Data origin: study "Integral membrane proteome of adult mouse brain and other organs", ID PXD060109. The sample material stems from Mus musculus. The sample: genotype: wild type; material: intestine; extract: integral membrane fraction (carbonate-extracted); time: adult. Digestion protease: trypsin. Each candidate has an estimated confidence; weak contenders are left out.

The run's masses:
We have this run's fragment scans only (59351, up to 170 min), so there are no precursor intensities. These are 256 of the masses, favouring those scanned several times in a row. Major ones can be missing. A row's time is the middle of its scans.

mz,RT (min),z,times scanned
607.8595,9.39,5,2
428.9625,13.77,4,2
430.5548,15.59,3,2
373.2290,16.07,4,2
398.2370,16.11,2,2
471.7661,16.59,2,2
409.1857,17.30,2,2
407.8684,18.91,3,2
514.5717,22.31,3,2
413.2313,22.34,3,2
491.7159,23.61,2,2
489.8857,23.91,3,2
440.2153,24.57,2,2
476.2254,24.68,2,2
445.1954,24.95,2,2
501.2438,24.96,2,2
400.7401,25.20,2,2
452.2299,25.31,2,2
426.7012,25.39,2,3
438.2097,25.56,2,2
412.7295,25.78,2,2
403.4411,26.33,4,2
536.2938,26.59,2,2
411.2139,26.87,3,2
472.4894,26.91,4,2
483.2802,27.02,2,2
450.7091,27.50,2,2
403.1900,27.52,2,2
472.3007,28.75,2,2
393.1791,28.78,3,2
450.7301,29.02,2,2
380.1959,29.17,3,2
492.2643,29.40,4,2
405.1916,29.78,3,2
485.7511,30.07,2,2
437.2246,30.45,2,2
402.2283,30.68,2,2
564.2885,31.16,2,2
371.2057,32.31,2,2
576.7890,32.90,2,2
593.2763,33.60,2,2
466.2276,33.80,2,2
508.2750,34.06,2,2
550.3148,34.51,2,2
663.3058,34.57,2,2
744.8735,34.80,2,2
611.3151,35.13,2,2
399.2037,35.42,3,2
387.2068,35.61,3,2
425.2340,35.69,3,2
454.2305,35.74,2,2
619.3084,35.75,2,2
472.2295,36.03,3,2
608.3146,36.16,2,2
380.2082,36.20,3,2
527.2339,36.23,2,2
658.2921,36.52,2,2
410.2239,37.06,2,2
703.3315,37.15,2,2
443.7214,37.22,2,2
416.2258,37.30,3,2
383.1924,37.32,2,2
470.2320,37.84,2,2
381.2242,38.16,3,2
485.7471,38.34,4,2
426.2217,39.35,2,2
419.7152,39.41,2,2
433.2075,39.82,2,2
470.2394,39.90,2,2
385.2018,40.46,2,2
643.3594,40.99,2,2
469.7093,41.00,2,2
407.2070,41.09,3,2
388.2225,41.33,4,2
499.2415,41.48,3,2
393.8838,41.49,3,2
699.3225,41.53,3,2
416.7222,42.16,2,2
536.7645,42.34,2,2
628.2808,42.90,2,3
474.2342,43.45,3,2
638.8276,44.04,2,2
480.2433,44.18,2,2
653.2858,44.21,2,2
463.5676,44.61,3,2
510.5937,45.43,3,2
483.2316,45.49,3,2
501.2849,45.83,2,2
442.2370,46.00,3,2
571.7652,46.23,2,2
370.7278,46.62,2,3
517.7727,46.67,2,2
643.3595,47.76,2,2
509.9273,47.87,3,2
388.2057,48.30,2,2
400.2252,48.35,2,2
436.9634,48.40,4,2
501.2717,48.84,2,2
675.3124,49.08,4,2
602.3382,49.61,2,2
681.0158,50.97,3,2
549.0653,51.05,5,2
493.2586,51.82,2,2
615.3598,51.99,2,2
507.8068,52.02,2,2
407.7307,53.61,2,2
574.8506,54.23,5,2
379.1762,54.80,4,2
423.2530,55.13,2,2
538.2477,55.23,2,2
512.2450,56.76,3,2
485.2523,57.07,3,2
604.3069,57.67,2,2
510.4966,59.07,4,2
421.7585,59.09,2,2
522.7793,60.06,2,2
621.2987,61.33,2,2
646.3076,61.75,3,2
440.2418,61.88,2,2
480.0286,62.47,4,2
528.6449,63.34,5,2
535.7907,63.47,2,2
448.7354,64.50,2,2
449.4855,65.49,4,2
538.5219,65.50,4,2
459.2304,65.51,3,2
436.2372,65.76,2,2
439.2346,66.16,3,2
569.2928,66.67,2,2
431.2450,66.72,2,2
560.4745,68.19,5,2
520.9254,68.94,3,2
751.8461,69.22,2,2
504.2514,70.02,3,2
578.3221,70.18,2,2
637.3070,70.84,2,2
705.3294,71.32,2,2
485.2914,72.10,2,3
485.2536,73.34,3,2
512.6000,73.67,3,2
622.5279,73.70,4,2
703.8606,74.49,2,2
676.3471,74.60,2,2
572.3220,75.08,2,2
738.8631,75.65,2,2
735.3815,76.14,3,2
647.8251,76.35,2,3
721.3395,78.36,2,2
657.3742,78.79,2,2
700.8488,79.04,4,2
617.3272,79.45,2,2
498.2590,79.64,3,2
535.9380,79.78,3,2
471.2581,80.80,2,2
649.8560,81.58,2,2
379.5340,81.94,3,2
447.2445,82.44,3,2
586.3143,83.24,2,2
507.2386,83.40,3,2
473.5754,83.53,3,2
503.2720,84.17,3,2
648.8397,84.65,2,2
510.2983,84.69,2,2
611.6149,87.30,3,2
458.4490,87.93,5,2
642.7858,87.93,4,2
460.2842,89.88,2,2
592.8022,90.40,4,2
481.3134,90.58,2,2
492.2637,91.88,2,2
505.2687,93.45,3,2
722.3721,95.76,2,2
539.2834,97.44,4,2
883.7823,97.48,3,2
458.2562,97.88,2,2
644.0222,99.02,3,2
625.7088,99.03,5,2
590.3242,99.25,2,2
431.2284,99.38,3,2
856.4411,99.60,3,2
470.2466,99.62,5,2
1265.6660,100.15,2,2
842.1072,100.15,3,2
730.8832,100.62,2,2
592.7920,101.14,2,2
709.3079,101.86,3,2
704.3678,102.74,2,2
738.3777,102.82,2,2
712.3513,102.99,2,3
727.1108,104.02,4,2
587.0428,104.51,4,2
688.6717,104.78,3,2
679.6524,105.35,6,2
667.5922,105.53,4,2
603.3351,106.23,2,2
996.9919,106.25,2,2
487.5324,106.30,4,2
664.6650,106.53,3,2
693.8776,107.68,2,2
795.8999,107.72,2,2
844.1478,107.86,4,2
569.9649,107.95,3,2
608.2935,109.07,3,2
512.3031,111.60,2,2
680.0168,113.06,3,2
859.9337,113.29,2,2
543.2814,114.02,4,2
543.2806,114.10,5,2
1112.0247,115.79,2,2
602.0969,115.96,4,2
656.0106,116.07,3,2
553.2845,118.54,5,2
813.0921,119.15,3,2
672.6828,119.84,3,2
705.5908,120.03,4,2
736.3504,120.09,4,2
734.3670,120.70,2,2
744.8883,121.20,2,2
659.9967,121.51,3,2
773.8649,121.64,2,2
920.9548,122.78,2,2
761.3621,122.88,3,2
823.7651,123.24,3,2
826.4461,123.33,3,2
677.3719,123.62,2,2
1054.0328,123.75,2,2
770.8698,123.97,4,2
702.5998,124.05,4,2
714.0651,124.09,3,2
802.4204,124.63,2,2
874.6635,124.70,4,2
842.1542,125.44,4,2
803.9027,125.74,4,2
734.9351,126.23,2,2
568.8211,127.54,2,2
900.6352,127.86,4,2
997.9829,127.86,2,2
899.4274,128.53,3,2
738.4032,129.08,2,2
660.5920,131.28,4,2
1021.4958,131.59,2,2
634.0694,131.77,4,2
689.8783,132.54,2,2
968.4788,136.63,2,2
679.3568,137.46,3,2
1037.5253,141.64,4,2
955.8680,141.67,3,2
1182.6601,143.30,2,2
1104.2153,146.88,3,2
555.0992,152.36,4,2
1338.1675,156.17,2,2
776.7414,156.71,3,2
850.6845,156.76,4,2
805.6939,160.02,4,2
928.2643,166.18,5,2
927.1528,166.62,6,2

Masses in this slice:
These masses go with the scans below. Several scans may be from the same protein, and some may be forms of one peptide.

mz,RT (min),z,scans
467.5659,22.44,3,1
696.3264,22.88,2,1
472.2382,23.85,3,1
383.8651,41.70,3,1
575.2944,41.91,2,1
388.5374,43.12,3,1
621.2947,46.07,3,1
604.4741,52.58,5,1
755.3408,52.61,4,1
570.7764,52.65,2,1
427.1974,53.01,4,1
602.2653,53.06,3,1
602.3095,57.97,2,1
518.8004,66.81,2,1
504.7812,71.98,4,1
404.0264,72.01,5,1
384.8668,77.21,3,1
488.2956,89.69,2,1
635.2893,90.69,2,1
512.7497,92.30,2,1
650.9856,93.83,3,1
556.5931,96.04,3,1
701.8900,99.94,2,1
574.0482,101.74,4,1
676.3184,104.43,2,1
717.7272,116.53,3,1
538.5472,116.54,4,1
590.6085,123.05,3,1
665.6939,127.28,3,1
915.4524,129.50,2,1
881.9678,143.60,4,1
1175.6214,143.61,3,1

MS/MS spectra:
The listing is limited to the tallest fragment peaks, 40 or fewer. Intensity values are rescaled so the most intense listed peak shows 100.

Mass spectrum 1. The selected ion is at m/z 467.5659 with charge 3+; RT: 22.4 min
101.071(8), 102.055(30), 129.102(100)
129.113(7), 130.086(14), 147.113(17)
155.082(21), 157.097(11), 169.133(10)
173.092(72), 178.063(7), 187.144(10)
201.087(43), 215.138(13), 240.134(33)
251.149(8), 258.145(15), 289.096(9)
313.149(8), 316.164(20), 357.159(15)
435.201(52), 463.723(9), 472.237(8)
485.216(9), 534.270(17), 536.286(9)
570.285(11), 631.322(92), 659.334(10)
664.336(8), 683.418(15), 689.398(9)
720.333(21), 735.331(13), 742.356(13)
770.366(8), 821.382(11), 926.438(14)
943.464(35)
Assignments: 147.113 y1 +K, 435.201 y3 +C(+57.02)Q, 534.270 y4 +V, 631.322 y5 +P, 316.164 y5²⁺, 943.464 y8 +PSQ, 472.237 y8²⁺, 536.286 y9²⁺ +K, 201.087 b2 +AE, 770.366 b7, 129.102 y1-H2O, 130.086 y1-NH3, 258.145 y2-NH3, 742.356 y6-NH3, 926.438 y8-NH3, 463.723 y8-NH3²⁺, 173.092 a2, 289.096 int(C(+57.02)Q), 313.149 int(PSQ), 357.159 int(PVC(+57.02)), 485.216 int(QPVC(+57.02)), 101.071 imm Q, 102.055 imm E
Candidate: AEEKPSQPVC(+57.02)QK [0.99]

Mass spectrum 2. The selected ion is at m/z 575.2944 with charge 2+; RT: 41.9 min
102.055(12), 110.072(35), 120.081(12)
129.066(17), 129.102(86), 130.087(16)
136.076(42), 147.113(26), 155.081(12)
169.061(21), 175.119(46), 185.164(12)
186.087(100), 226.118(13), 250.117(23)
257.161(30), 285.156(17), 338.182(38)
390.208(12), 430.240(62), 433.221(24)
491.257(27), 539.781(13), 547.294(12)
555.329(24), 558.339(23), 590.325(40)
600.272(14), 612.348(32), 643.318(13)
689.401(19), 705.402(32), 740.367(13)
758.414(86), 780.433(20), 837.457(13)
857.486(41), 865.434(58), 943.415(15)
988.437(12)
Assignments: 175.119 y1 +R, 430.240 y4 +PGT, 558.339 y5 +K, 705.402 y6 +F, 865.434 y7 +C(+57.02), 433.221 y7²⁺, 539.781 y10²⁺ +GGV, 129.066 b2 +AG, 186.087 b3 +G, 285.156 b4 +V, 257.161 a4, 120.081 imm F
Candidate: AGGVC(+57.02)FKPGTR [0.99]

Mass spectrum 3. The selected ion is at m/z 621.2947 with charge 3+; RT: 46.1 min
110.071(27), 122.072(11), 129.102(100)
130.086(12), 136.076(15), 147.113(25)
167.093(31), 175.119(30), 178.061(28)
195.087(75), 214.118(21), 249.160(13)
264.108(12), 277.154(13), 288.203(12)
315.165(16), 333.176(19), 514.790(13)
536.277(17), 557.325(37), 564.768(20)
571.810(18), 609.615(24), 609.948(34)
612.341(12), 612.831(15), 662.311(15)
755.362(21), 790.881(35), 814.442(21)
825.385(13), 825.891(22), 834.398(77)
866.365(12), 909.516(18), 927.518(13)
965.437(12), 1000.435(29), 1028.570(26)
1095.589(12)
Assignments: 175.119 y1 +R, 662.311 y11²⁺, 755.362 y13²⁺ +SV, 790.881 y14²⁺ +A, 834.398 y15²⁺ +S, 195.087 b2 +GH, 564.768 b11²⁺, 825.385 y15-H2O²⁺, 825.891 y15-NH3²⁺, 264.108 b3-H2O, 167.093 a2, 110.071 imm H
Candidate: GHSASVHSFAFSNDSRR [0.90]
Likely interfering peptide: VNTLIRPDGEK, charge 2, m/z 621.35; its peaks: 147.113 y1, 214.118 b2, 315.165 b3, 333.176 y3, 814.442 y7, 909.516 b8, 1028.570 y9

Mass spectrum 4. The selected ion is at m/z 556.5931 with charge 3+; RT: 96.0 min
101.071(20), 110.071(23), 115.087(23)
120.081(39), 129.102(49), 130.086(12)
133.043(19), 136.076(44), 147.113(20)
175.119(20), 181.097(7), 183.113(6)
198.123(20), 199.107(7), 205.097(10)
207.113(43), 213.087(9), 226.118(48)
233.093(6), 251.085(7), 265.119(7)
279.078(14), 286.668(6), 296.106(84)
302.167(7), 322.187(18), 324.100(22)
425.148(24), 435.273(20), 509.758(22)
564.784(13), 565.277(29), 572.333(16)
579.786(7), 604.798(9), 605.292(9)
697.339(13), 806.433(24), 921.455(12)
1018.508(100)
Assignments: 175.119 y1 +R, 322.187 y2 +F, 435.273 y3 +I, 572.333 y4 +H, 286.668 y4²⁺, 806.433 y6 +SF, 921.455 y7 +D, 1018.508 y8 +P, 509.758 y8²⁺, 324.100 b2 +C(+57.02)Y, 425.148 b3 +T, 564.784 y9-H2O²⁺, 565.277 y9-NH3²⁺, 133.043 a1, 296.106 a2, 181.097 int(TP-H2O), 198.123 int(PQ-CO), 199.107 int(TP), 213.087 int(PD), 226.118 int(PQ), 265.119 int(YT), 101.071 imm Q, 110.071 imm H, 120.081 imm F, 136.076 imm Y
Candidate: C(+57.02)YTPQPDSFHIFR [0.99]

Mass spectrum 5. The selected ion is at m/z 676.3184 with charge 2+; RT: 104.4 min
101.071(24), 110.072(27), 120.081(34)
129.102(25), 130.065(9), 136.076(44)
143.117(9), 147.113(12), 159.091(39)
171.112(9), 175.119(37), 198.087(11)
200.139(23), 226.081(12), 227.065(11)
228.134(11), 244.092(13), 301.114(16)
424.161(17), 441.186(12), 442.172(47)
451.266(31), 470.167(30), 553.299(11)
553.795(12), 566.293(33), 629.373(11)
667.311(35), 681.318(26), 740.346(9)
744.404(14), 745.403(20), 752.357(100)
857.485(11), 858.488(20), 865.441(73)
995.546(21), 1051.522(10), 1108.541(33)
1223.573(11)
Assignments: 175.119 y1 +R, 451.266 y3 +YL, 566.293 y4 +D, 681.318 y5 +D, 752.357 y6 +A, 865.441 y7 +I, 1051.522 y8 +W, 1108.541 y9 +G, 1223.573 y10 +D, 244.092 b2 +QD, 301.114 b3 +G, 226.081 b2-H2O, 227.065 b2-NH3, 470.167 b4-NH3, 101.071 a1, 667.311 parent-H2O²⁺, 136.076 imm Y, 159.091 imm W
Candidate: QDGWIADDYLR [0.99]

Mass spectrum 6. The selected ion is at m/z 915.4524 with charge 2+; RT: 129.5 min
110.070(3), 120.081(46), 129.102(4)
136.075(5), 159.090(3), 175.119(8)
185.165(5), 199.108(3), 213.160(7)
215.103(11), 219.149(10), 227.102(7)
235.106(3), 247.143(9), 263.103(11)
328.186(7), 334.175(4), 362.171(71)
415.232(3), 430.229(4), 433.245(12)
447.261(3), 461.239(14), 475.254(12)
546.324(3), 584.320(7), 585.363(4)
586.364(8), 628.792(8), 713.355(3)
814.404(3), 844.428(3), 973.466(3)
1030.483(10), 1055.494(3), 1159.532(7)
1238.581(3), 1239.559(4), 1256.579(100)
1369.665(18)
Assignments: 175.119 y1 +R, 584.320 y4 +YFV, 713.355 y5 +E, 814.404 y6 +T, 1030.483 y8 +DT, 1159.532 y9 +E, 1256.579 y10 +P, 628.792 y10²⁺, 1369.665 y11 +L, 215.103 b2 +VD, 362.171 b3 +F, 461.239 b4 +V, 1239.559 y10-NH3, 334.175 a3, 433.245 a4, 185.165 int(VL-CO), 199.108 int(PE-CO), 213.160 int(VL), 219.149 int(FV-CO), 227.102 int(PE), 235.106 int(DF-CO), 247.143 int(FV), 263.103 int(DF), 475.254 int(DFVL), 120.081 imm F, 136.075 imm Y
Candidate: VDFVLPEDTTEYFVR [0.99]

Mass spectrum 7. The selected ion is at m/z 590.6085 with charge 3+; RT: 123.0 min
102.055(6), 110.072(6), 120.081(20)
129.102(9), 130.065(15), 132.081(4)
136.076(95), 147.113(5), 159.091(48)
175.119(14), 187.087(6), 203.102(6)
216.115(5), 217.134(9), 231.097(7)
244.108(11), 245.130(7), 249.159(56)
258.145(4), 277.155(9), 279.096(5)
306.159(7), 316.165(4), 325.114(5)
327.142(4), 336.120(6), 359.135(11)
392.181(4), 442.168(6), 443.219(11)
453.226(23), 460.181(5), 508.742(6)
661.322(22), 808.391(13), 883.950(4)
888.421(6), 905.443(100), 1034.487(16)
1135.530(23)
Assignments: 175.119 y1 +R, 306.159 y2 +M, 443.219 y3 +H, 661.322 y5 +AF, 808.391 y6 +F, 905.443 y7 +P, 453.226 y7²⁺, 1034.487 y8 +E, 1135.530 y9 +T, 277.155 b2 +LY, 392.181 b3 +D, 888.421 y7-NH3, 508.742 y8-H2O²⁺, 249.159 a2, 203.102 int(TE-CO), 216.115 int(GW-CO), 217.134 int(PF-CO), 231.097 int(TE), 244.108 int(GW), 245.130 int(PF), 279.096 int(YD), 316.165 int(PFA), 336.120 int(YDG), 359.135 int(DGW), 460.181 int(DGWT), 102.055 imm E, 110.072 imm H, 120.081 imm F, 136.076 imm Y, 159.091 imm W
Candidate: LYDGWTEPFAFHMR [0.99]

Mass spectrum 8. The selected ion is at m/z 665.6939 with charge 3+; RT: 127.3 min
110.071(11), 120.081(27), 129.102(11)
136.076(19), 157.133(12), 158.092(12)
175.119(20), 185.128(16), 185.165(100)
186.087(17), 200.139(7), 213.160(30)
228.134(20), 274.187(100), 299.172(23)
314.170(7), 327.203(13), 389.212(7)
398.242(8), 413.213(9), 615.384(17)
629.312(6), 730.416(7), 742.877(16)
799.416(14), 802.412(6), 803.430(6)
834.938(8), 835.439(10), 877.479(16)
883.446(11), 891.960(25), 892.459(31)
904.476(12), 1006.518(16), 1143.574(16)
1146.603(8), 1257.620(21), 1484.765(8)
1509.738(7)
Assignments: 175.119 y1 +R, 274.187 y2 +V, 389.212 y3 +D, 615.384 y5 +LL, 730.416 y6 +D, 877.479 y7 +F, 1006.518 y8 +E, 1143.574 y9 +H, 1257.620 y10 +N, 629.312 y10²⁺, 1484.765 y12 +NI, 742.877 y12²⁺, 799.416 y13²⁺ +I, 834.938 y14²⁺ +A, 891.960 y15²⁺ +N, 213.160 b2 +VI, 327.203 b3 +N, 398.242 b4 +A, 158.092 y1-NH3, 883.446 y15-NH3²⁺, 185.165 a2, 157.133 int(AI-CO), 185.128 int(AI), 186.087 int(NA), 200.139 int(IN-CO), 228.134 int(IN), 299.172 int(INA), 413.213 int(NAIN), 110.071 imm H, 120.081 imm F, 835.439 y14²⁺+i, 892.459 y15²⁺+i
Candidate: VINAININHEFDLLDVR [0.99]

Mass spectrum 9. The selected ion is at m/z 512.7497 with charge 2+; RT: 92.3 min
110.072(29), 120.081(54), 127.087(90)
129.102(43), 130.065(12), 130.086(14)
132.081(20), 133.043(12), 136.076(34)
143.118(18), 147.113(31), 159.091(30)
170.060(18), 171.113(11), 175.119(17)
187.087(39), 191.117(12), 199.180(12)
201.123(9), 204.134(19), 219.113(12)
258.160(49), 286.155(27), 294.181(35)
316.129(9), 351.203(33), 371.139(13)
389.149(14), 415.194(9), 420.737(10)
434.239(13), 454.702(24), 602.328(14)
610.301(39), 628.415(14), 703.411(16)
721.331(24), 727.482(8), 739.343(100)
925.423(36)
Assignments: 147.113 y1 +K, 204.134 y2 +G, 351.203 y3 +F, 610.301 y5 +VC(+57.02), 739.343 y6 +E, 925.423 y7 +W, 286.155 b2 +VW, 415.194 b3 +E, 129.102 y1-H2O, 130.086 y1-NH3, 721.331 y6-H2O, 454.702 y7-NH3²⁺, 258.160 a2, 316.129 int(WE), 371.139 int(EVC(+57.02)-H2O), 389.149 int(EVC(+57.02)), 120.081 imm F, 133.043 imm C(cam), 159.091 imm W
Candidate: VWEVC(+57.02)FGK [0.99]

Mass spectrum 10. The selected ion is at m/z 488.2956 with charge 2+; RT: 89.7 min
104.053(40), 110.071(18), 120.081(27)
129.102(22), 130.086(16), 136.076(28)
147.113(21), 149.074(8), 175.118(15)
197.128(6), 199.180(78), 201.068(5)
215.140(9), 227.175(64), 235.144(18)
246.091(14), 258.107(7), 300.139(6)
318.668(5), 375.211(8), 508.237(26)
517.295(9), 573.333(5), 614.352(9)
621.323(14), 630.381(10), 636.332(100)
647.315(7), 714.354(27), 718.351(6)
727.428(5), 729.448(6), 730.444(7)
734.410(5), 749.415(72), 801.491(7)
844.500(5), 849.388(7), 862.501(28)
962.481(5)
Assignments: 147.113 y1 +K, 636.332 y5, 318.668 y5²⁺, 749.415 y6 +L, 375.211 y6²⁺, 862.501 y7 +L, 227.175 b2 +LL, 129.102 y1-H2O, 130.086 y1-NH3, 199.180 a2, 120.081 imm F
Candidate: LLLDNFLK [0.55]

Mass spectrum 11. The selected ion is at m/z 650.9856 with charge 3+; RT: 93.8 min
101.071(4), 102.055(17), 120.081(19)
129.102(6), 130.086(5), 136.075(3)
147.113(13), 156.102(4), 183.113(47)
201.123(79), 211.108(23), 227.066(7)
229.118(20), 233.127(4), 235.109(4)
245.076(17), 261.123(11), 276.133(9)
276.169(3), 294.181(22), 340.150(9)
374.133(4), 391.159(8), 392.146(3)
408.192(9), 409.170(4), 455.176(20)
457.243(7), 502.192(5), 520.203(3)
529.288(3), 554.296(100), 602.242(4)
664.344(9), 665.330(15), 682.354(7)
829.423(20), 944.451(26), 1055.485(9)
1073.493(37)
Assignments: 229.118 b2 +VE, 211.108 b2-H2O, 340.150 b3-H2O, 201.123 a2, 102.055 imm E, 120.081 imm F
Candidate: VEEEALTDTTEKPFWR [0.60]
Likely interfering peptide: EVEDFQPYFK, charge 2, m/z 651.31; its peaks: 147.113 y1, 294.181 y2, 457.243 y3, 554.296 y4, 682.354 y5, 829.423 y6, 944.451 y7, 1073.493 y8

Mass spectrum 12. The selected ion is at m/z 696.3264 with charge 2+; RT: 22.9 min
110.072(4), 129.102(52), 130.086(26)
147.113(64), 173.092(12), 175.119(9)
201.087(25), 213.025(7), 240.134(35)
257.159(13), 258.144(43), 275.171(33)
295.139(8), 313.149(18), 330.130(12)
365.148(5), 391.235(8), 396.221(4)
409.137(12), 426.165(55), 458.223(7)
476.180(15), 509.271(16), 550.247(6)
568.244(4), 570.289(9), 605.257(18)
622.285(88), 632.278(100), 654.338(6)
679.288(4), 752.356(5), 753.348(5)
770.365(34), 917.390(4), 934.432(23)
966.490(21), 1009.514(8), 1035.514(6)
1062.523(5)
Relative to scan 1, the neutral mass is about 9.04 Da lighter. Shared peaks include that scan's b2, b7 and y1. Shifted by that mass: that scan's y3 to 426.165, y5 to 622.285, y8 to 934.432.
Assignments: 147.113 y1 +K, 275.171 y2 +Q, 426.165 y3 +C(+47.98), 622.285 y5 +PV, 934.432 y8 +PSQ, 1062.523 y9 +K, 201.087 b2 +AE, 330.130 b3 +E, 458.223 b4 +K, 770.365 b7 +PSQ, 966.490 b9 +PV, 129.102 y1-H2O, 130.086 y1-NH3, 257.159 y2-H2O, 258.144 y2-NH3, 409.137 y3-NH3, 605.257 y5-NH3, 752.356 b7-H2O, 173.092 a2, 295.139 int(PSQ-H2O), 313.149 int(PSQ), 476.180 int(QPVC(+47.98)), 509.271 int(PSQPV)
Candidate: AEEKPSQPVC(+47.98)QK [0.90]

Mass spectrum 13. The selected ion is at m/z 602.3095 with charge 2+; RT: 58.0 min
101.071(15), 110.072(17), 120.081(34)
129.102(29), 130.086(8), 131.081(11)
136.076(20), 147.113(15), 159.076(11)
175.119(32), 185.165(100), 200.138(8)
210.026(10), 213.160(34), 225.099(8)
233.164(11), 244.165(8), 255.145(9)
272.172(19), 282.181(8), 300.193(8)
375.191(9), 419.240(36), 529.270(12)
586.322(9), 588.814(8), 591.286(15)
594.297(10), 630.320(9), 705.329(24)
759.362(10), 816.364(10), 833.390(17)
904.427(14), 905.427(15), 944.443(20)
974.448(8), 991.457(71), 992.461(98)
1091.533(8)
Assignments: 175.119 y1 +R, 272.172 y2 +P, 419.240 y3 +F, 591.286 y5 +GD, 705.329 y6 +N, 833.390 y7 +Q, 904.427 y8 +A, 991.457 y9 +S, 213.160 b2 +LV, 300.193 b3 +S, 255.145 y2-NH3, 816.364 y7-NH3, 282.181 b3-H2O, 185.165 a2, 131.081 int(SA-CO), 159.076 int(SA), 101.071 imm Q, 120.081 imm F, 905.427 y8+i
Candidate: LVSAQNGDFPR [0.99]

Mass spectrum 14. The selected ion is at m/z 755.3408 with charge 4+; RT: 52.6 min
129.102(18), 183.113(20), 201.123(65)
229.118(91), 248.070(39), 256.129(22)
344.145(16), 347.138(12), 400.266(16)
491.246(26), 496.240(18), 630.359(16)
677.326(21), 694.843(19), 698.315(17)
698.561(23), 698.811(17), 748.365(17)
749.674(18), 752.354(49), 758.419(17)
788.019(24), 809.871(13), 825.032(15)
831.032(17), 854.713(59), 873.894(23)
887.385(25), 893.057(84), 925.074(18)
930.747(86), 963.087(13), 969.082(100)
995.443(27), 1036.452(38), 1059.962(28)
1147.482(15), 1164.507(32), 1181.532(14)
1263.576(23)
Assignments: 400.266 y3 +KPR, 630.359 y5 +TE, 758.419 y6 +Q, 694.843 y11²⁺, 752.354 y12²⁺ +D, 809.871 y13²⁺ +D, 873.894 y15²⁺ +GA, 995.443 y17²⁺ +EN, 1059.962 y18²⁺ +E, 749.674 y19³⁺ +K, 1181.532 y20²⁺ +D, 788.019 y20³⁺, 831.032 y21³⁺ +E, 854.713 y22³⁺ +A, 893.057 y23³⁺ +D, 930.747 y24³⁺ +L, 698.315 y24⁴⁺, 969.082 y25³⁺ +D, 229.118 b2 +ID, 201.123 a2, 344.145 int(DLD), 698.561 y24⁴⁺+i, 698.811 y24⁴⁺+2i
Candidate: IDLDAEDKEENGADDRTEEDQTEKPR [0.99]
Likely interfering peptide: SC(+57.02)VQC(+57.02)QAWGTGEK, charge 2, m/z 755.82; its peaks: 248.070 b2, 347.138 b3, 491.246 y5, 677.326 y6, 748.365 y7, 1036.452 y9, 1164.507 y10, 1263.576 y11

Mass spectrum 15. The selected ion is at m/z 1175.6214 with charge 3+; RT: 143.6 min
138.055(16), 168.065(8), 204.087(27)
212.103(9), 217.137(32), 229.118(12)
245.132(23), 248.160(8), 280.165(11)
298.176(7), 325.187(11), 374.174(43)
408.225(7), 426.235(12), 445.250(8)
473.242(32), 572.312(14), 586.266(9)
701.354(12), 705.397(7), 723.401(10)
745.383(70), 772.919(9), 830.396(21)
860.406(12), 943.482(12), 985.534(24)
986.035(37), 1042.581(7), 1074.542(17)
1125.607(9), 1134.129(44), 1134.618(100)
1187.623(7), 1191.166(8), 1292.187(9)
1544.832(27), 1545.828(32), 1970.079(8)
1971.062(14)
Assignments: 248.160 y2 +TK, 745.383 y6, 860.406 y7 +D, 1074.542 y9 +TI, 1187.623 y10 +I, 1544.832 y13 +PLF, 772.919 y13²⁺, 985.534 y17²⁺, 245.132 b2 +MI, 374.174 b3 +E, 473.242 b4 +V, 572.312 b5 +V, 701.354 b6 +E, 830.396 b7 +E, 943.482 b8 +I, 1125.607 y20-NH3²⁺, 217.137 a2, 445.250 a4, 212.103 int(PN), 229.118 int(EV), 280.165 int(SIP-H2O), 298.176 int(SIP), 325.187 int(LPN), 426.235 int(PNLT), 986.035 y17²⁺+i, 1545.828 y13+i
Candidate: MIEVVEEIDSIPSLPNLTPLFITIDPERDTK [0.99]

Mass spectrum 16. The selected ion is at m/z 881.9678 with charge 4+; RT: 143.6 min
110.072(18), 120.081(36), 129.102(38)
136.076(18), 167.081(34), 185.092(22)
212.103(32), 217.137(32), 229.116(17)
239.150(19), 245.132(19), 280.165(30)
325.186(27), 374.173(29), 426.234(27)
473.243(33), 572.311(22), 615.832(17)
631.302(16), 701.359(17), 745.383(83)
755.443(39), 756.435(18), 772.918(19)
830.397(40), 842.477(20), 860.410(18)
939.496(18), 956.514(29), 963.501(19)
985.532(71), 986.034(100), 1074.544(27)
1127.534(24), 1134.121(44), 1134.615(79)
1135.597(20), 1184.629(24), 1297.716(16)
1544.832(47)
Same neutral mass as scan 15, at another charge and at about the same time. Shared peaks include scan 15's b6, b7, y6, y7, y9, y13, y13²⁺ and y17²⁺.
Assignments: 745.383 y6, 860.410 y7 +D, 1074.544 y9 +TI, 1544.832 y13, 772.918 y13²⁺, 985.532 y17²⁺, 1134.121 y20²⁺ +PSL, 245.132 b2 +MI, 374.173 b3 +E, 473.243 b4 +V, 572.311 b5 +V, 701.359 b6 +E, 830.397 b7 +E, 129.102 y1-H2O, 631.302 y5-NH3, 1127.534 b10-H2O, 217.137 a2, 167.081 int(PS-H2O), 185.092 int(PS), 212.103 int(PN), 229.116 int(EV), 325.186 int(LPN), 426.234 int(PNLT), 120.081 imm F, 986.034 y17²⁺+i, 1134.615 y20²⁺+i
Candidate: MIEVVEEIDSIPSLPNLTPLFITIDPERDTK [0.90]

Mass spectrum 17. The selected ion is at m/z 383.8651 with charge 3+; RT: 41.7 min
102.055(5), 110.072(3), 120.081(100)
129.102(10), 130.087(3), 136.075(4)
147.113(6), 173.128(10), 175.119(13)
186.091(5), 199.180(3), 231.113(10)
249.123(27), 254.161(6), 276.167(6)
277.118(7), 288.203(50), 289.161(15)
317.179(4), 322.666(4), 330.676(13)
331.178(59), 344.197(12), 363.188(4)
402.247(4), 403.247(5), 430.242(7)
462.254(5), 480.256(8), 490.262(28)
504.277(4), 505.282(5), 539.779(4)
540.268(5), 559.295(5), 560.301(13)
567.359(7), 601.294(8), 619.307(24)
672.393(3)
The same neutral mass as scan 2, in a different charge state and at about the same time. The peaks in common include scan 2's b3, y1, y4 and y10²⁺.
Assignments: 175.119 y1 +R, 276.167 y2 +T, 430.242 y4 +PG, 539.779 y10²⁺, 186.091 b3 +AGG, 344.197 y6-H2O²⁺, 120.081 imm F
Candidate: AGGVC(+57.02)FKPGTR [0.98]
Likely interfering peptide: RPPEPLVTDK, charge 3, m/z 384.55; its peaks: 147.113 y1, 254.161 b2, 363.188 y3, 462.254 y4, 480.256 b4, 672.393 y6

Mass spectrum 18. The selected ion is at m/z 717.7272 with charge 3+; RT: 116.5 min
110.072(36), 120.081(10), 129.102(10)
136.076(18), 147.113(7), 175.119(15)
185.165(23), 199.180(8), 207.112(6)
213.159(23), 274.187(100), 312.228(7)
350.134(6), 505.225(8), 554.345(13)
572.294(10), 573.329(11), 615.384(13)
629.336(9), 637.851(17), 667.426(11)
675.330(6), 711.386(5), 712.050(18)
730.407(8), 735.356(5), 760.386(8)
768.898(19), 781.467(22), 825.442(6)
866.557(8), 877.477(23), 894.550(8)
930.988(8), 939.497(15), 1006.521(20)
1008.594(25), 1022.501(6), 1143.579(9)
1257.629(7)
Against scan 8, the neutral mass is about 156.10 Da heavier. The peaks in common include scan 8's y1, y2, y5, y6, y7, y8, y9 and y10. Shifted by that mass: that scan's b4 to 554.345 (b5 here).
Assignments: 175.119 y1 +R, 274.187 y2 +V, 615.384 y5 +LLD, 730.407 y6 +D, 877.477 y7 +F, 1006.521 y8 +E, 1143.579 y9 +H, 572.294 y9²⁺, 1257.629 y10 +N, 554.345 b5, 667.426 b6 +I, 781.467 b7 +N, 894.550 b8 +I, 1008.594 b9 +N, 573.329 b10²⁺ +H, 637.851 b11²⁺ +E, 711.386 b12²⁺ +F, 768.898 b13²⁺ +D, 825.442 b14²⁺ +L, 939.497 b16²⁺ +LD, 120.081 b2-NH3²⁺, 629.336 b11-NH3²⁺, 760.386 b13-NH3²⁺, 930.988 b16-NH3²⁺, 866.557 a8, 712.050 parent-NH3³⁺, 185.165 int(VI-CO), 213.159 int(VI), 505.225 int(EFDL), 110.072 imm H
Candidate: RVINAININHEFDLLDVR [0.99]

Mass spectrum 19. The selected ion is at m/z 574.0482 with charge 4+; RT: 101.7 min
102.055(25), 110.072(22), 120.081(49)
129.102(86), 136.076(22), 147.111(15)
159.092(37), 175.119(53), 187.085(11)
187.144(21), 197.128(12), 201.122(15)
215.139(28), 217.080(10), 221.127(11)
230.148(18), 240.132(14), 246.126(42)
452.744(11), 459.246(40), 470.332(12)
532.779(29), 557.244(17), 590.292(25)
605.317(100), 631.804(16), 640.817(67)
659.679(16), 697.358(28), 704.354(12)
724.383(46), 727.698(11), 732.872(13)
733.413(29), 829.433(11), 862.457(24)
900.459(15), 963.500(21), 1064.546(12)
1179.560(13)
Assignments: 175.119 y1 +R, 605.317 y4 +PFW, 733.413 y5 +K, 862.457 y6 +E, 963.500 y7 +T, 1064.546 y8 +T, 532.779 y8²⁺, 1179.560 y9 +D, 590.292 y9²⁺, 640.817 y10²⁺ +T, 697.358 y11²⁺ +L, 732.872 y12²⁺ +A, 215.139 b2 +LT, 829.433 b7, 900.459 b8 +A, 246.126 y3-NH3²⁺, 631.804 y10-H2O²⁺, 197.128 b2-H2O, 187.144 a2, 217.080 int(TD), 230.148 int(TK), 102.055 imm E, 120.081 imm F, 159.092 imm W
Candidate: LTKVEEEALTDTTEKPFWR [0.99]

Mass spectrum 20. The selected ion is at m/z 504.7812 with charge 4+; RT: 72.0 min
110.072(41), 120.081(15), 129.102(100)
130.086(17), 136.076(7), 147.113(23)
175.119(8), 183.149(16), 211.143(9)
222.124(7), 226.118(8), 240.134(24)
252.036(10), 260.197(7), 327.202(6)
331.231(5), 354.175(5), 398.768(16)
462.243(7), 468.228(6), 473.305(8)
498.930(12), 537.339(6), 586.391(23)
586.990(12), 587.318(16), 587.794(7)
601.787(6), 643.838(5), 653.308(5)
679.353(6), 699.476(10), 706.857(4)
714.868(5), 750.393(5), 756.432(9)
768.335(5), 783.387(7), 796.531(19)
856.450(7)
Assignments: 147.113 y1 +K, 260.197 y2 +L, 331.231 y3 +A, 473.305 y5 +AA, 586.391 y6 +L, 699.476 y7 +L, 796.531 y8 +P, 398.768 y8²⁺, 586.990 y16³⁺, 129.102 y1-H2O, 130.086 y1-NH3, 240.134 b2-H2O, 601.787 b10-H2O²⁺, 706.857 b12-H2O²⁺, 327.202 a3, 183.149 int(PL-CO), 211.143 int(PL), 226.118 int(PQ), 354.175 int(PQQ), 537.339 int(PLLAAA), 110.072 imm H, 120.081 imm F
Candidate: EKPQQHSFTHPLLAAALK [0.90]

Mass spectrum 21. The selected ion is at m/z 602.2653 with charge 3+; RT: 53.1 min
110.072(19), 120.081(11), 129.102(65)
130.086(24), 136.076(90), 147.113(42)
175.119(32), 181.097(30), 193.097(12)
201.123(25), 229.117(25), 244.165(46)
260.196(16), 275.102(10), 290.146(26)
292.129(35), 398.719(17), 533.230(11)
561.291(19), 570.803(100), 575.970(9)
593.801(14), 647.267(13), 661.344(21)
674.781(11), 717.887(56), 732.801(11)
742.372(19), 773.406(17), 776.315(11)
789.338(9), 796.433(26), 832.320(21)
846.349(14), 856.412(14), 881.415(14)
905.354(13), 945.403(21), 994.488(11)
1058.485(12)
Assignments: 175.119 y1 +R, 290.146 y2 +D, 533.230 y5 +GAD, 647.267 y6 +N, 776.315 y7 +E, 905.354 y8 +E, 674.781 y12²⁺, 846.349 y15²⁺ +DLD, 229.117 b2 +ID, 201.123 a2
Candidate: IDLDAEDKEENGADDR [0.99]

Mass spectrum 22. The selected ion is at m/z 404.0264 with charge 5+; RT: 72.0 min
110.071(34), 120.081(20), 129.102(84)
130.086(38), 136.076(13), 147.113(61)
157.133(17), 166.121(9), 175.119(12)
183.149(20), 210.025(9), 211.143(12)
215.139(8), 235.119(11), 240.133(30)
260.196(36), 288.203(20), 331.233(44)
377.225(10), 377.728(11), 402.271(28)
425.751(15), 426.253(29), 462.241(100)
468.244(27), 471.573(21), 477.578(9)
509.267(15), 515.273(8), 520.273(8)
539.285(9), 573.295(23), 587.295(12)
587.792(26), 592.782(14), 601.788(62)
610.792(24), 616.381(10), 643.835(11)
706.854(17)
Same neutral mass as scan 20, at another charge and at about the same time. Recurring here: scan 20's y1, y2 and y3.
Assignments: 147.113 y1 +K, 260.196 y2 +L, 331.233 y3 +A, 166.121 y3²⁺, 402.271 y4 +A, 610.792 b10²⁺, 477.578 b12³⁺ +PL, 515.273 b13³⁺ +L, 129.102 y1-H2O, 130.086 y1-NH3, 240.133 b2-H2O, 601.788 b10-H2O²⁺, 706.854 b12-H2O²⁺, 183.149 int(PL-CO), 211.143 int(PL), 235.119 int(HP), 110.071 imm H, 120.081 imm F
Candidate: EKPQQHSFTHPLLAAALK [0.90]

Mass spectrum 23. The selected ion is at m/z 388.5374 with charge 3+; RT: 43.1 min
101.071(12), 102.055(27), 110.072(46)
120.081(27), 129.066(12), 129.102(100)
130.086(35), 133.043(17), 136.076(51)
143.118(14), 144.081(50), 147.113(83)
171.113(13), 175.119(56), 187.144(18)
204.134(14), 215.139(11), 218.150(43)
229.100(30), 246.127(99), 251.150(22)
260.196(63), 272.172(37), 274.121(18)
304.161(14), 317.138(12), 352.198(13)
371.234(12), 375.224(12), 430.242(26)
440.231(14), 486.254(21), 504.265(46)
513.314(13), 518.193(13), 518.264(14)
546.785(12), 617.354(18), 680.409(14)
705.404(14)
Compared with scan 2, this peptide measures about 14.02 Da heavier. Shared peaks include scan 2's b2, y1, y4 and y6. Shifted by that mass, divided by the ion's charge: scan 2's y7²⁺ to 440.231, y10²⁺ to 546.785.
Assignments: 175.119 y1 +R, 430.242 y4 +PGT, 705.404 y6 +FK, 440.231 y7²⁺ +C(+71.04), 546.785 y10²⁺ +GGV, 129.066 b2 +AG, 101.071 a2, 120.081 imm F
Candidate: AGGVC(+71.04)FKPGTR [0.75]

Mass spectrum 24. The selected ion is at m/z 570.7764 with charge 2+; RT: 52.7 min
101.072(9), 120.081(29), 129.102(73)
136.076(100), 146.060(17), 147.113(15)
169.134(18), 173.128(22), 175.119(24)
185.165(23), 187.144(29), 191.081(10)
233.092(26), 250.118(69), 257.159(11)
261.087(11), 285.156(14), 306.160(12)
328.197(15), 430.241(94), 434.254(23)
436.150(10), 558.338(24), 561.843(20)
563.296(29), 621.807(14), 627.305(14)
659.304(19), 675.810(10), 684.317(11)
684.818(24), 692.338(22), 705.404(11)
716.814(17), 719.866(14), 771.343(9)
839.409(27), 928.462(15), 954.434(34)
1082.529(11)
Against scan 2, this peptide measures about 9.04 Da lighter. Recurring here: that scan's b4, y1, y4, y5 and y6.
Assignments: 175.119 y1 +R, 430.241 y4 +PGT, 558.338 y5 +K, 705.404 y6 +F, 285.156 b4, 436.150 b5 +C(+47.98), 101.072 a2, 257.159 a4, 120.081 imm F
Candidate: AGGVC(+47.98)FKPGTR [0.90]

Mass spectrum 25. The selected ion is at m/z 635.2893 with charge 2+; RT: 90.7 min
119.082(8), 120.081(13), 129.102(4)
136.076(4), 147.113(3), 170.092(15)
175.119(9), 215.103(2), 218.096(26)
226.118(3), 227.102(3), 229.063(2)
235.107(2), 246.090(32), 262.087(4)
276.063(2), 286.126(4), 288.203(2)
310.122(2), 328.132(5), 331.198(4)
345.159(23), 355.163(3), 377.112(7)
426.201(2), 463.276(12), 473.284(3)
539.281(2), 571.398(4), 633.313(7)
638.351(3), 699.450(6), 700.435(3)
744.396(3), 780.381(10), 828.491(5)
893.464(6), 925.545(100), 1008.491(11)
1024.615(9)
Assignments: 175.119 y1 +R, 473.284 y4 +GLQ, 633.313 y5 +C(+57.02), 780.381 y6 +F, 893.464 y7 +L, 1008.491 y8 +D, 262.087 b2 +TC(+57.02), 377.112 b3 +D, 120.081 imm F
Candidate: TC(+57.02)DLFC(+57.02)GLQR [0.99]

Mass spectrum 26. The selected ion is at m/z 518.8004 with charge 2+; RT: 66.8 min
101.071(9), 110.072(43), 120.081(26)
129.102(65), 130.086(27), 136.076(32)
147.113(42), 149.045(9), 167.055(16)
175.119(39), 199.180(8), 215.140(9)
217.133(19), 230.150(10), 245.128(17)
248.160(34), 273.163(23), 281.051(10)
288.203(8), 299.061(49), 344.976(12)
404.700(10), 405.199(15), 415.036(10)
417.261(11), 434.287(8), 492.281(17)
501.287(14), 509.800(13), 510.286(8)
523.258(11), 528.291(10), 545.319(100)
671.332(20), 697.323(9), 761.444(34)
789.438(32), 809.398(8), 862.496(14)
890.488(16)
Assignments: 147.113 y1 +K, 248.160 y2 +T, 492.281 y4 +PF, 417.261 b3 +RIF, 545.319 b4 +Q, 273.163 b4²⁺, 789.438 b6 +PF, 890.488 b7 +T, 129.102 y1-H2O, 130.086 y1-NH3, 230.150 y2-H2O, 528.291 b4-NH3, 761.444 a6, 862.496 a7, 509.800 parent-H2O²⁺, 510.286 parent-NH3²⁺, 217.133 int(PF-CO), 245.128 int(PF), 101.071 imm Q, 120.081 imm F
Candidate: RIFQPFTK [0.99]

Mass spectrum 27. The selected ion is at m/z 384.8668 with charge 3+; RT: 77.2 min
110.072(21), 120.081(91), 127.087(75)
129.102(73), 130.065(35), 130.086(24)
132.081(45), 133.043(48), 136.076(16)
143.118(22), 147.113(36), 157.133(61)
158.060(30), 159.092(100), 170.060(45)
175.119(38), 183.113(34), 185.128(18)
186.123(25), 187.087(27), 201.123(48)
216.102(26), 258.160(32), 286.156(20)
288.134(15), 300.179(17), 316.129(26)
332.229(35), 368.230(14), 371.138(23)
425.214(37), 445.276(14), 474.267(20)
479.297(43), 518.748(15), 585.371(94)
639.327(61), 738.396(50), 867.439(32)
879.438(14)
Compared with scan 9, the neutral mass is about 128.09 Da heavier. The peaks in common include scan 9's b2 and y1. Shifted by that mass: scan 9's y2 to 332.229 (y3 here), y3 to 479.297 (y4 here), y5 to 738.396 (y6 here), y6 to 867.439 (y7 here).
Assignments: 147.113 y1 +K, 332.229 y3 +GK, 479.297 y4 +F, 639.327 y5 +C(+57.02), 738.396 y6 +V, 867.439 y7 +E, 286.156 b2 +VW, 129.102 y1-H2O, 130.086 y1-NH3, 425.214 y7-H2O²⁺, 518.748 y8-NH3²⁺, 258.160 a2, 120.081 imm F, 133.043 imm C(cam), 159.092 imm W
Candidate: VWEVC(+57.02)FGKK [0.99]

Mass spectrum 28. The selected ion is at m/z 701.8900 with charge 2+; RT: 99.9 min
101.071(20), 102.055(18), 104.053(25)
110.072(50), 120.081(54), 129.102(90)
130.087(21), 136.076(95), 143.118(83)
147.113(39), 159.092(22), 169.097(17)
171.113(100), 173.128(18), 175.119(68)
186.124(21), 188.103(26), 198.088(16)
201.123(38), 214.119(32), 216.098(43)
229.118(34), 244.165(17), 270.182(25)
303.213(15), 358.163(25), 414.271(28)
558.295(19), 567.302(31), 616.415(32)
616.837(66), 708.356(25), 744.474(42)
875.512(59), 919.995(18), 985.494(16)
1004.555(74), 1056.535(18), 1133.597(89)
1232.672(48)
Assignments: 175.119 y1 +R, 303.213 y2 +K, 616.415 y5 +SLL, 744.474 y6 +Q, 875.512 y7 +M, 1004.555 y8 +E, 1133.597 y9 +E, 567.302 y9²⁺, 1232.672 y10 +V, 616.837 y10²⁺, 171.113 b2 +AV, 270.182 b3 +V, 558.295 y9-H2O²⁺, 143.118 a2, 173.128 int(SL-CO), 188.103 int(QS-CO), 198.088 int(QS-H2O), 201.123 int(SL), 216.098 int(QS), 229.118 int(VE), 358.163 int(VEE), 101.071 imm Q, 102.055 imm E, 104.053 imm M
Candidate: AVVEEMQSLLKR [0.99]

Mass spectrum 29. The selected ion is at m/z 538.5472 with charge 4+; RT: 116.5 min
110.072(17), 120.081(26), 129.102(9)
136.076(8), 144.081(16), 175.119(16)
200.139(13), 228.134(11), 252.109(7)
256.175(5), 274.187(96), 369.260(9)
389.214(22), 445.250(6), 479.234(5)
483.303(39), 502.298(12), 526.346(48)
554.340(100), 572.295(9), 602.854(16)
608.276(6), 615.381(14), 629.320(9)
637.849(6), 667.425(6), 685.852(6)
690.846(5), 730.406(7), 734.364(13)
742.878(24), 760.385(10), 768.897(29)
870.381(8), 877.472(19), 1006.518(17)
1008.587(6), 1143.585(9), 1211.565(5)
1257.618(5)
The same neutral mass as scan 18, in a different charge state and at about the same time. Shared peaks include that scan's y2, y5, y6, y7, y8, y9, y9²⁺ and y10.
Assignments: 175.119 y1 +R, 274.187 y2 +V, 389.214 y3 +D, 502.298 y4 +L, 615.381 y5 +L, 730.406 y6 +D, 877.472 y7 +F, 1006.518 y8 +E, 1143.585 y9 +H, 572.295 y9²⁺, 1257.618 y10 +N, 685.852 y11²⁺ +I, 742.878 y12²⁺ +N, 256.175 b2 +RV, 369.260 b3 +I, 483.303 b4 +N, 554.340 b5 +A, 667.425 b6 +I, 1008.587 b9 +NIN, 637.849 b11²⁺ +HE, 768.897 b13²⁺ +FD, 734.364 y12-NH3²⁺, 760.385 b13-NH3²⁺, 526.346 a5, 200.139 int(IN-CO), 228.134 int(IN), 252.109 int(NH), 479.234 int(NINH), 110.072 imm H
Candidate: RVINAININHEFDLLDVR [0.99]

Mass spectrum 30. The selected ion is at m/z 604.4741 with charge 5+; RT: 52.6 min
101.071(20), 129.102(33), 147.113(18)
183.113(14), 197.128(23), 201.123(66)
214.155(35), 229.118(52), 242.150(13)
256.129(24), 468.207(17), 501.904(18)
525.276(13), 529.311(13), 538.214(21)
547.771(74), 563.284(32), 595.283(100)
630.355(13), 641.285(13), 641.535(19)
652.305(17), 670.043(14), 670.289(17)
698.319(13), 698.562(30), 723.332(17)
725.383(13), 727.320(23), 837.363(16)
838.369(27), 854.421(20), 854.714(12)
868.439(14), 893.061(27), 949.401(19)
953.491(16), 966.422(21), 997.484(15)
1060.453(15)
Same neutral mass as scan 14, at another charge and at about the same time. The peaks in common include that scan's b2, y5, y22³⁺ and y23³⁺.
Assignments: 529.311 y4, 630.355 y5 +T, 501.904 y12³⁺, 854.714 y22³⁺, 893.061 y23³⁺ +D, 229.118 b2 +ID, 201.123 a2, 101.071 imm Q
Candidate: IDLDAEDKEENGADDRTEEDQTEKPR [0.60]

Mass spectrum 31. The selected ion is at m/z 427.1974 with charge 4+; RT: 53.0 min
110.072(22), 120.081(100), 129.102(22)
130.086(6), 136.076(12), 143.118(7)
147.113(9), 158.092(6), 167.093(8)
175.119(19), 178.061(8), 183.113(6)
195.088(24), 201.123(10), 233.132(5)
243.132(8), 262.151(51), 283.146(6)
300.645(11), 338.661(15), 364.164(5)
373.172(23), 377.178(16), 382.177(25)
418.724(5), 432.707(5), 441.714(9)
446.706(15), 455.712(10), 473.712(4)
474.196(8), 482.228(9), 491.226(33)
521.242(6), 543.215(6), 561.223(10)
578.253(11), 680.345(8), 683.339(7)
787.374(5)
Assignments: 175.119 y1 +R, 262.151 y2 +S, 377.178 y3 +D, 491.226 y4 +N, 578.253 y5 +S, 195.088 b2 +GH, 338.661 b7²⁺, 382.177 b8²⁺ +S, 455.712 b9²⁺ +F, 158.092 y1-NH3, 474.196 y4-NH3, 561.223 y5-NH3, 521.242 b6-H2O, 373.172 b8-H2O²⁺, 446.706 b9-H2O²⁺, 482.228 b10-H2O²⁺, 167.093 a2, 110.072 imm H, 120.081 imm F
Candidate: GHSASVHSFAFSNDSR [0.99]

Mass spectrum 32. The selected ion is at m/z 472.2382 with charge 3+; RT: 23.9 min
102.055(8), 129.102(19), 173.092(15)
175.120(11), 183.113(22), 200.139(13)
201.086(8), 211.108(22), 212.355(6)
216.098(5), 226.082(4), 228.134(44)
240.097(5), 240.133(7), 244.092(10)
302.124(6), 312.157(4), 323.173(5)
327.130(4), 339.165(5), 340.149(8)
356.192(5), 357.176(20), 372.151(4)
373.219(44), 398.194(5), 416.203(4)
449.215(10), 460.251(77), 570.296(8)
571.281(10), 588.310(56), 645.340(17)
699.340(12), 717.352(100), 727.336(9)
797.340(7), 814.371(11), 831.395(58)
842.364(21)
Assignments: 449.215 y3 +C(+71.04)QK, 645.340 y5 +PV, 323.173 y5²⁺, 201.086 b2 +AE, 129.102 y1-H2O, 173.092 a2, 102.055 imm E
Candidate: AEEKPSQPVC(+71.04)QK [0.40]

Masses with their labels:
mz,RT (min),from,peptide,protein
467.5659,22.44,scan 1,AEEKPSQPVC(+57.02)QK,Tbl2
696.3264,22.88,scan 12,AEEKPSQPVC(+47.98)QK,Tbl2
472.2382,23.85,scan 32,AEEKPSQPVC(+71.04)QK (only a guess),"Tbl2, if the peptide is right"
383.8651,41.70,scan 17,AGGVC(+57.02)FKPGTR,Mgat3
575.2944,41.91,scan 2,AGGVC(+57.02)FKPGTR,Mgat3
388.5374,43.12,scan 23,AGGVC(+71.04)FKPGTR (uncertain),"Mgat3, if the peptide is right"
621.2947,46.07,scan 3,GHSASVHSFAFSNDSRR,Tbl2
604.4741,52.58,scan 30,IDLDAEDKEENGADDRTEEDQTEKPR (uncertain),"Slc5a4a, if the peptide is right"
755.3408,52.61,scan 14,IDLDAEDKEENGADDRTEEDQTEKPR,Slc5a4a
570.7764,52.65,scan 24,AGGVC(+47.98)FKPGTR,Mgat3
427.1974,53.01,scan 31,GHSASVHSFAFSNDSR,Tbl2
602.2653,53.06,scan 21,IDLDAEDKEENGADDR,Slc5a4a
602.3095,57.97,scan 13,LVSAQNGDFPR,Mgat3
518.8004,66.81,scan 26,RIFQPFTK,Slc28a2
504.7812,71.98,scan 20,EKPQQHSFTHPLLAAALK,Tbl2
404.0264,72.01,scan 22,EKPQQHSFTHPLLAAALK,Tbl2
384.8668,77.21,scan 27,VWEVC(+57.02)FGKK,Tbl2
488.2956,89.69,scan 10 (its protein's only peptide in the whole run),LLLDNFLK (uncertain),"Kif21b, if the peptide is right (rests on one peptide)"
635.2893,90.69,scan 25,TC(+57.02)DLFC(+57.02)GLQR,Slc5a4a
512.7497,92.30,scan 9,VWEVC(+57.02)FGK,Tbl2
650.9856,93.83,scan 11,VEEEALTDTTEKPFWR (uncertain),"Slc5a4a, if the peptide is right"
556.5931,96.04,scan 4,C(+57.02)YTPQPDSFHIFR,Slc5a4a
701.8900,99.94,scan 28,AVVEEMQSLLKR,Tbl2
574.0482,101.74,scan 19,LTKVEEEALTDTTEKPFWR,Slc5a4a
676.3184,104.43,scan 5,QDGWIADDYLR,Mgat3
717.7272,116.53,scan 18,RVINAININHEFDLLDVR,Mgat3
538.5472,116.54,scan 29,RVINAININHEFDLLDVR,Mgat3
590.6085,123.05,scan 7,LYDGWTEPFAFHMR,Mgat3
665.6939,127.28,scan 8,VINAININHEFDLLDVR,Mgat3
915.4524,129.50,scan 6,VDFVLPEDTTEYFVR,Mgat3
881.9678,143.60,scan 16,MIEVVEEIDSIPSLPNLTPLFITIDPERDTK,Sco1
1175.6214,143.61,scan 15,MIEVVEEIDSIPSLPNLTPLFITIDPERDTK,Sco1

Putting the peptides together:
- Scans 1, 3, 9, 12, 20, 22, 27, 28 and 31: 7 peptides of Transducin beta-like protein 2 (Tbl2, Q9R099). These scans cover residues 34-45, 66-83, 251-259, 273-289 and 402-413 of its 442 residues. Scan 32 may belong here too.
- Scans 2, 5, 6, 7, 8, 13, 17, 18, 24 and 29: 7 peptides of Beta-1,4-mannosyl-glycoprotein 4-beta-N-acetylglucosaminyltransferase (Mgat3, Q10470). These scans cover residues 96-110, 113-123, 211-228, 287-297, 336-349 and 436-446 of its 538 residues. Scan 23 may belong here too.
- Scans 4, 14, 19, 21 and 25: 5 peptides of Solute carrier family 5 member 4A (Slc5a4a, Q9ET37). These scans cover residues 255-267, 571-596, 602-611 and 616-634 of its 656 residues. Scans 11 and 30 may belong here too.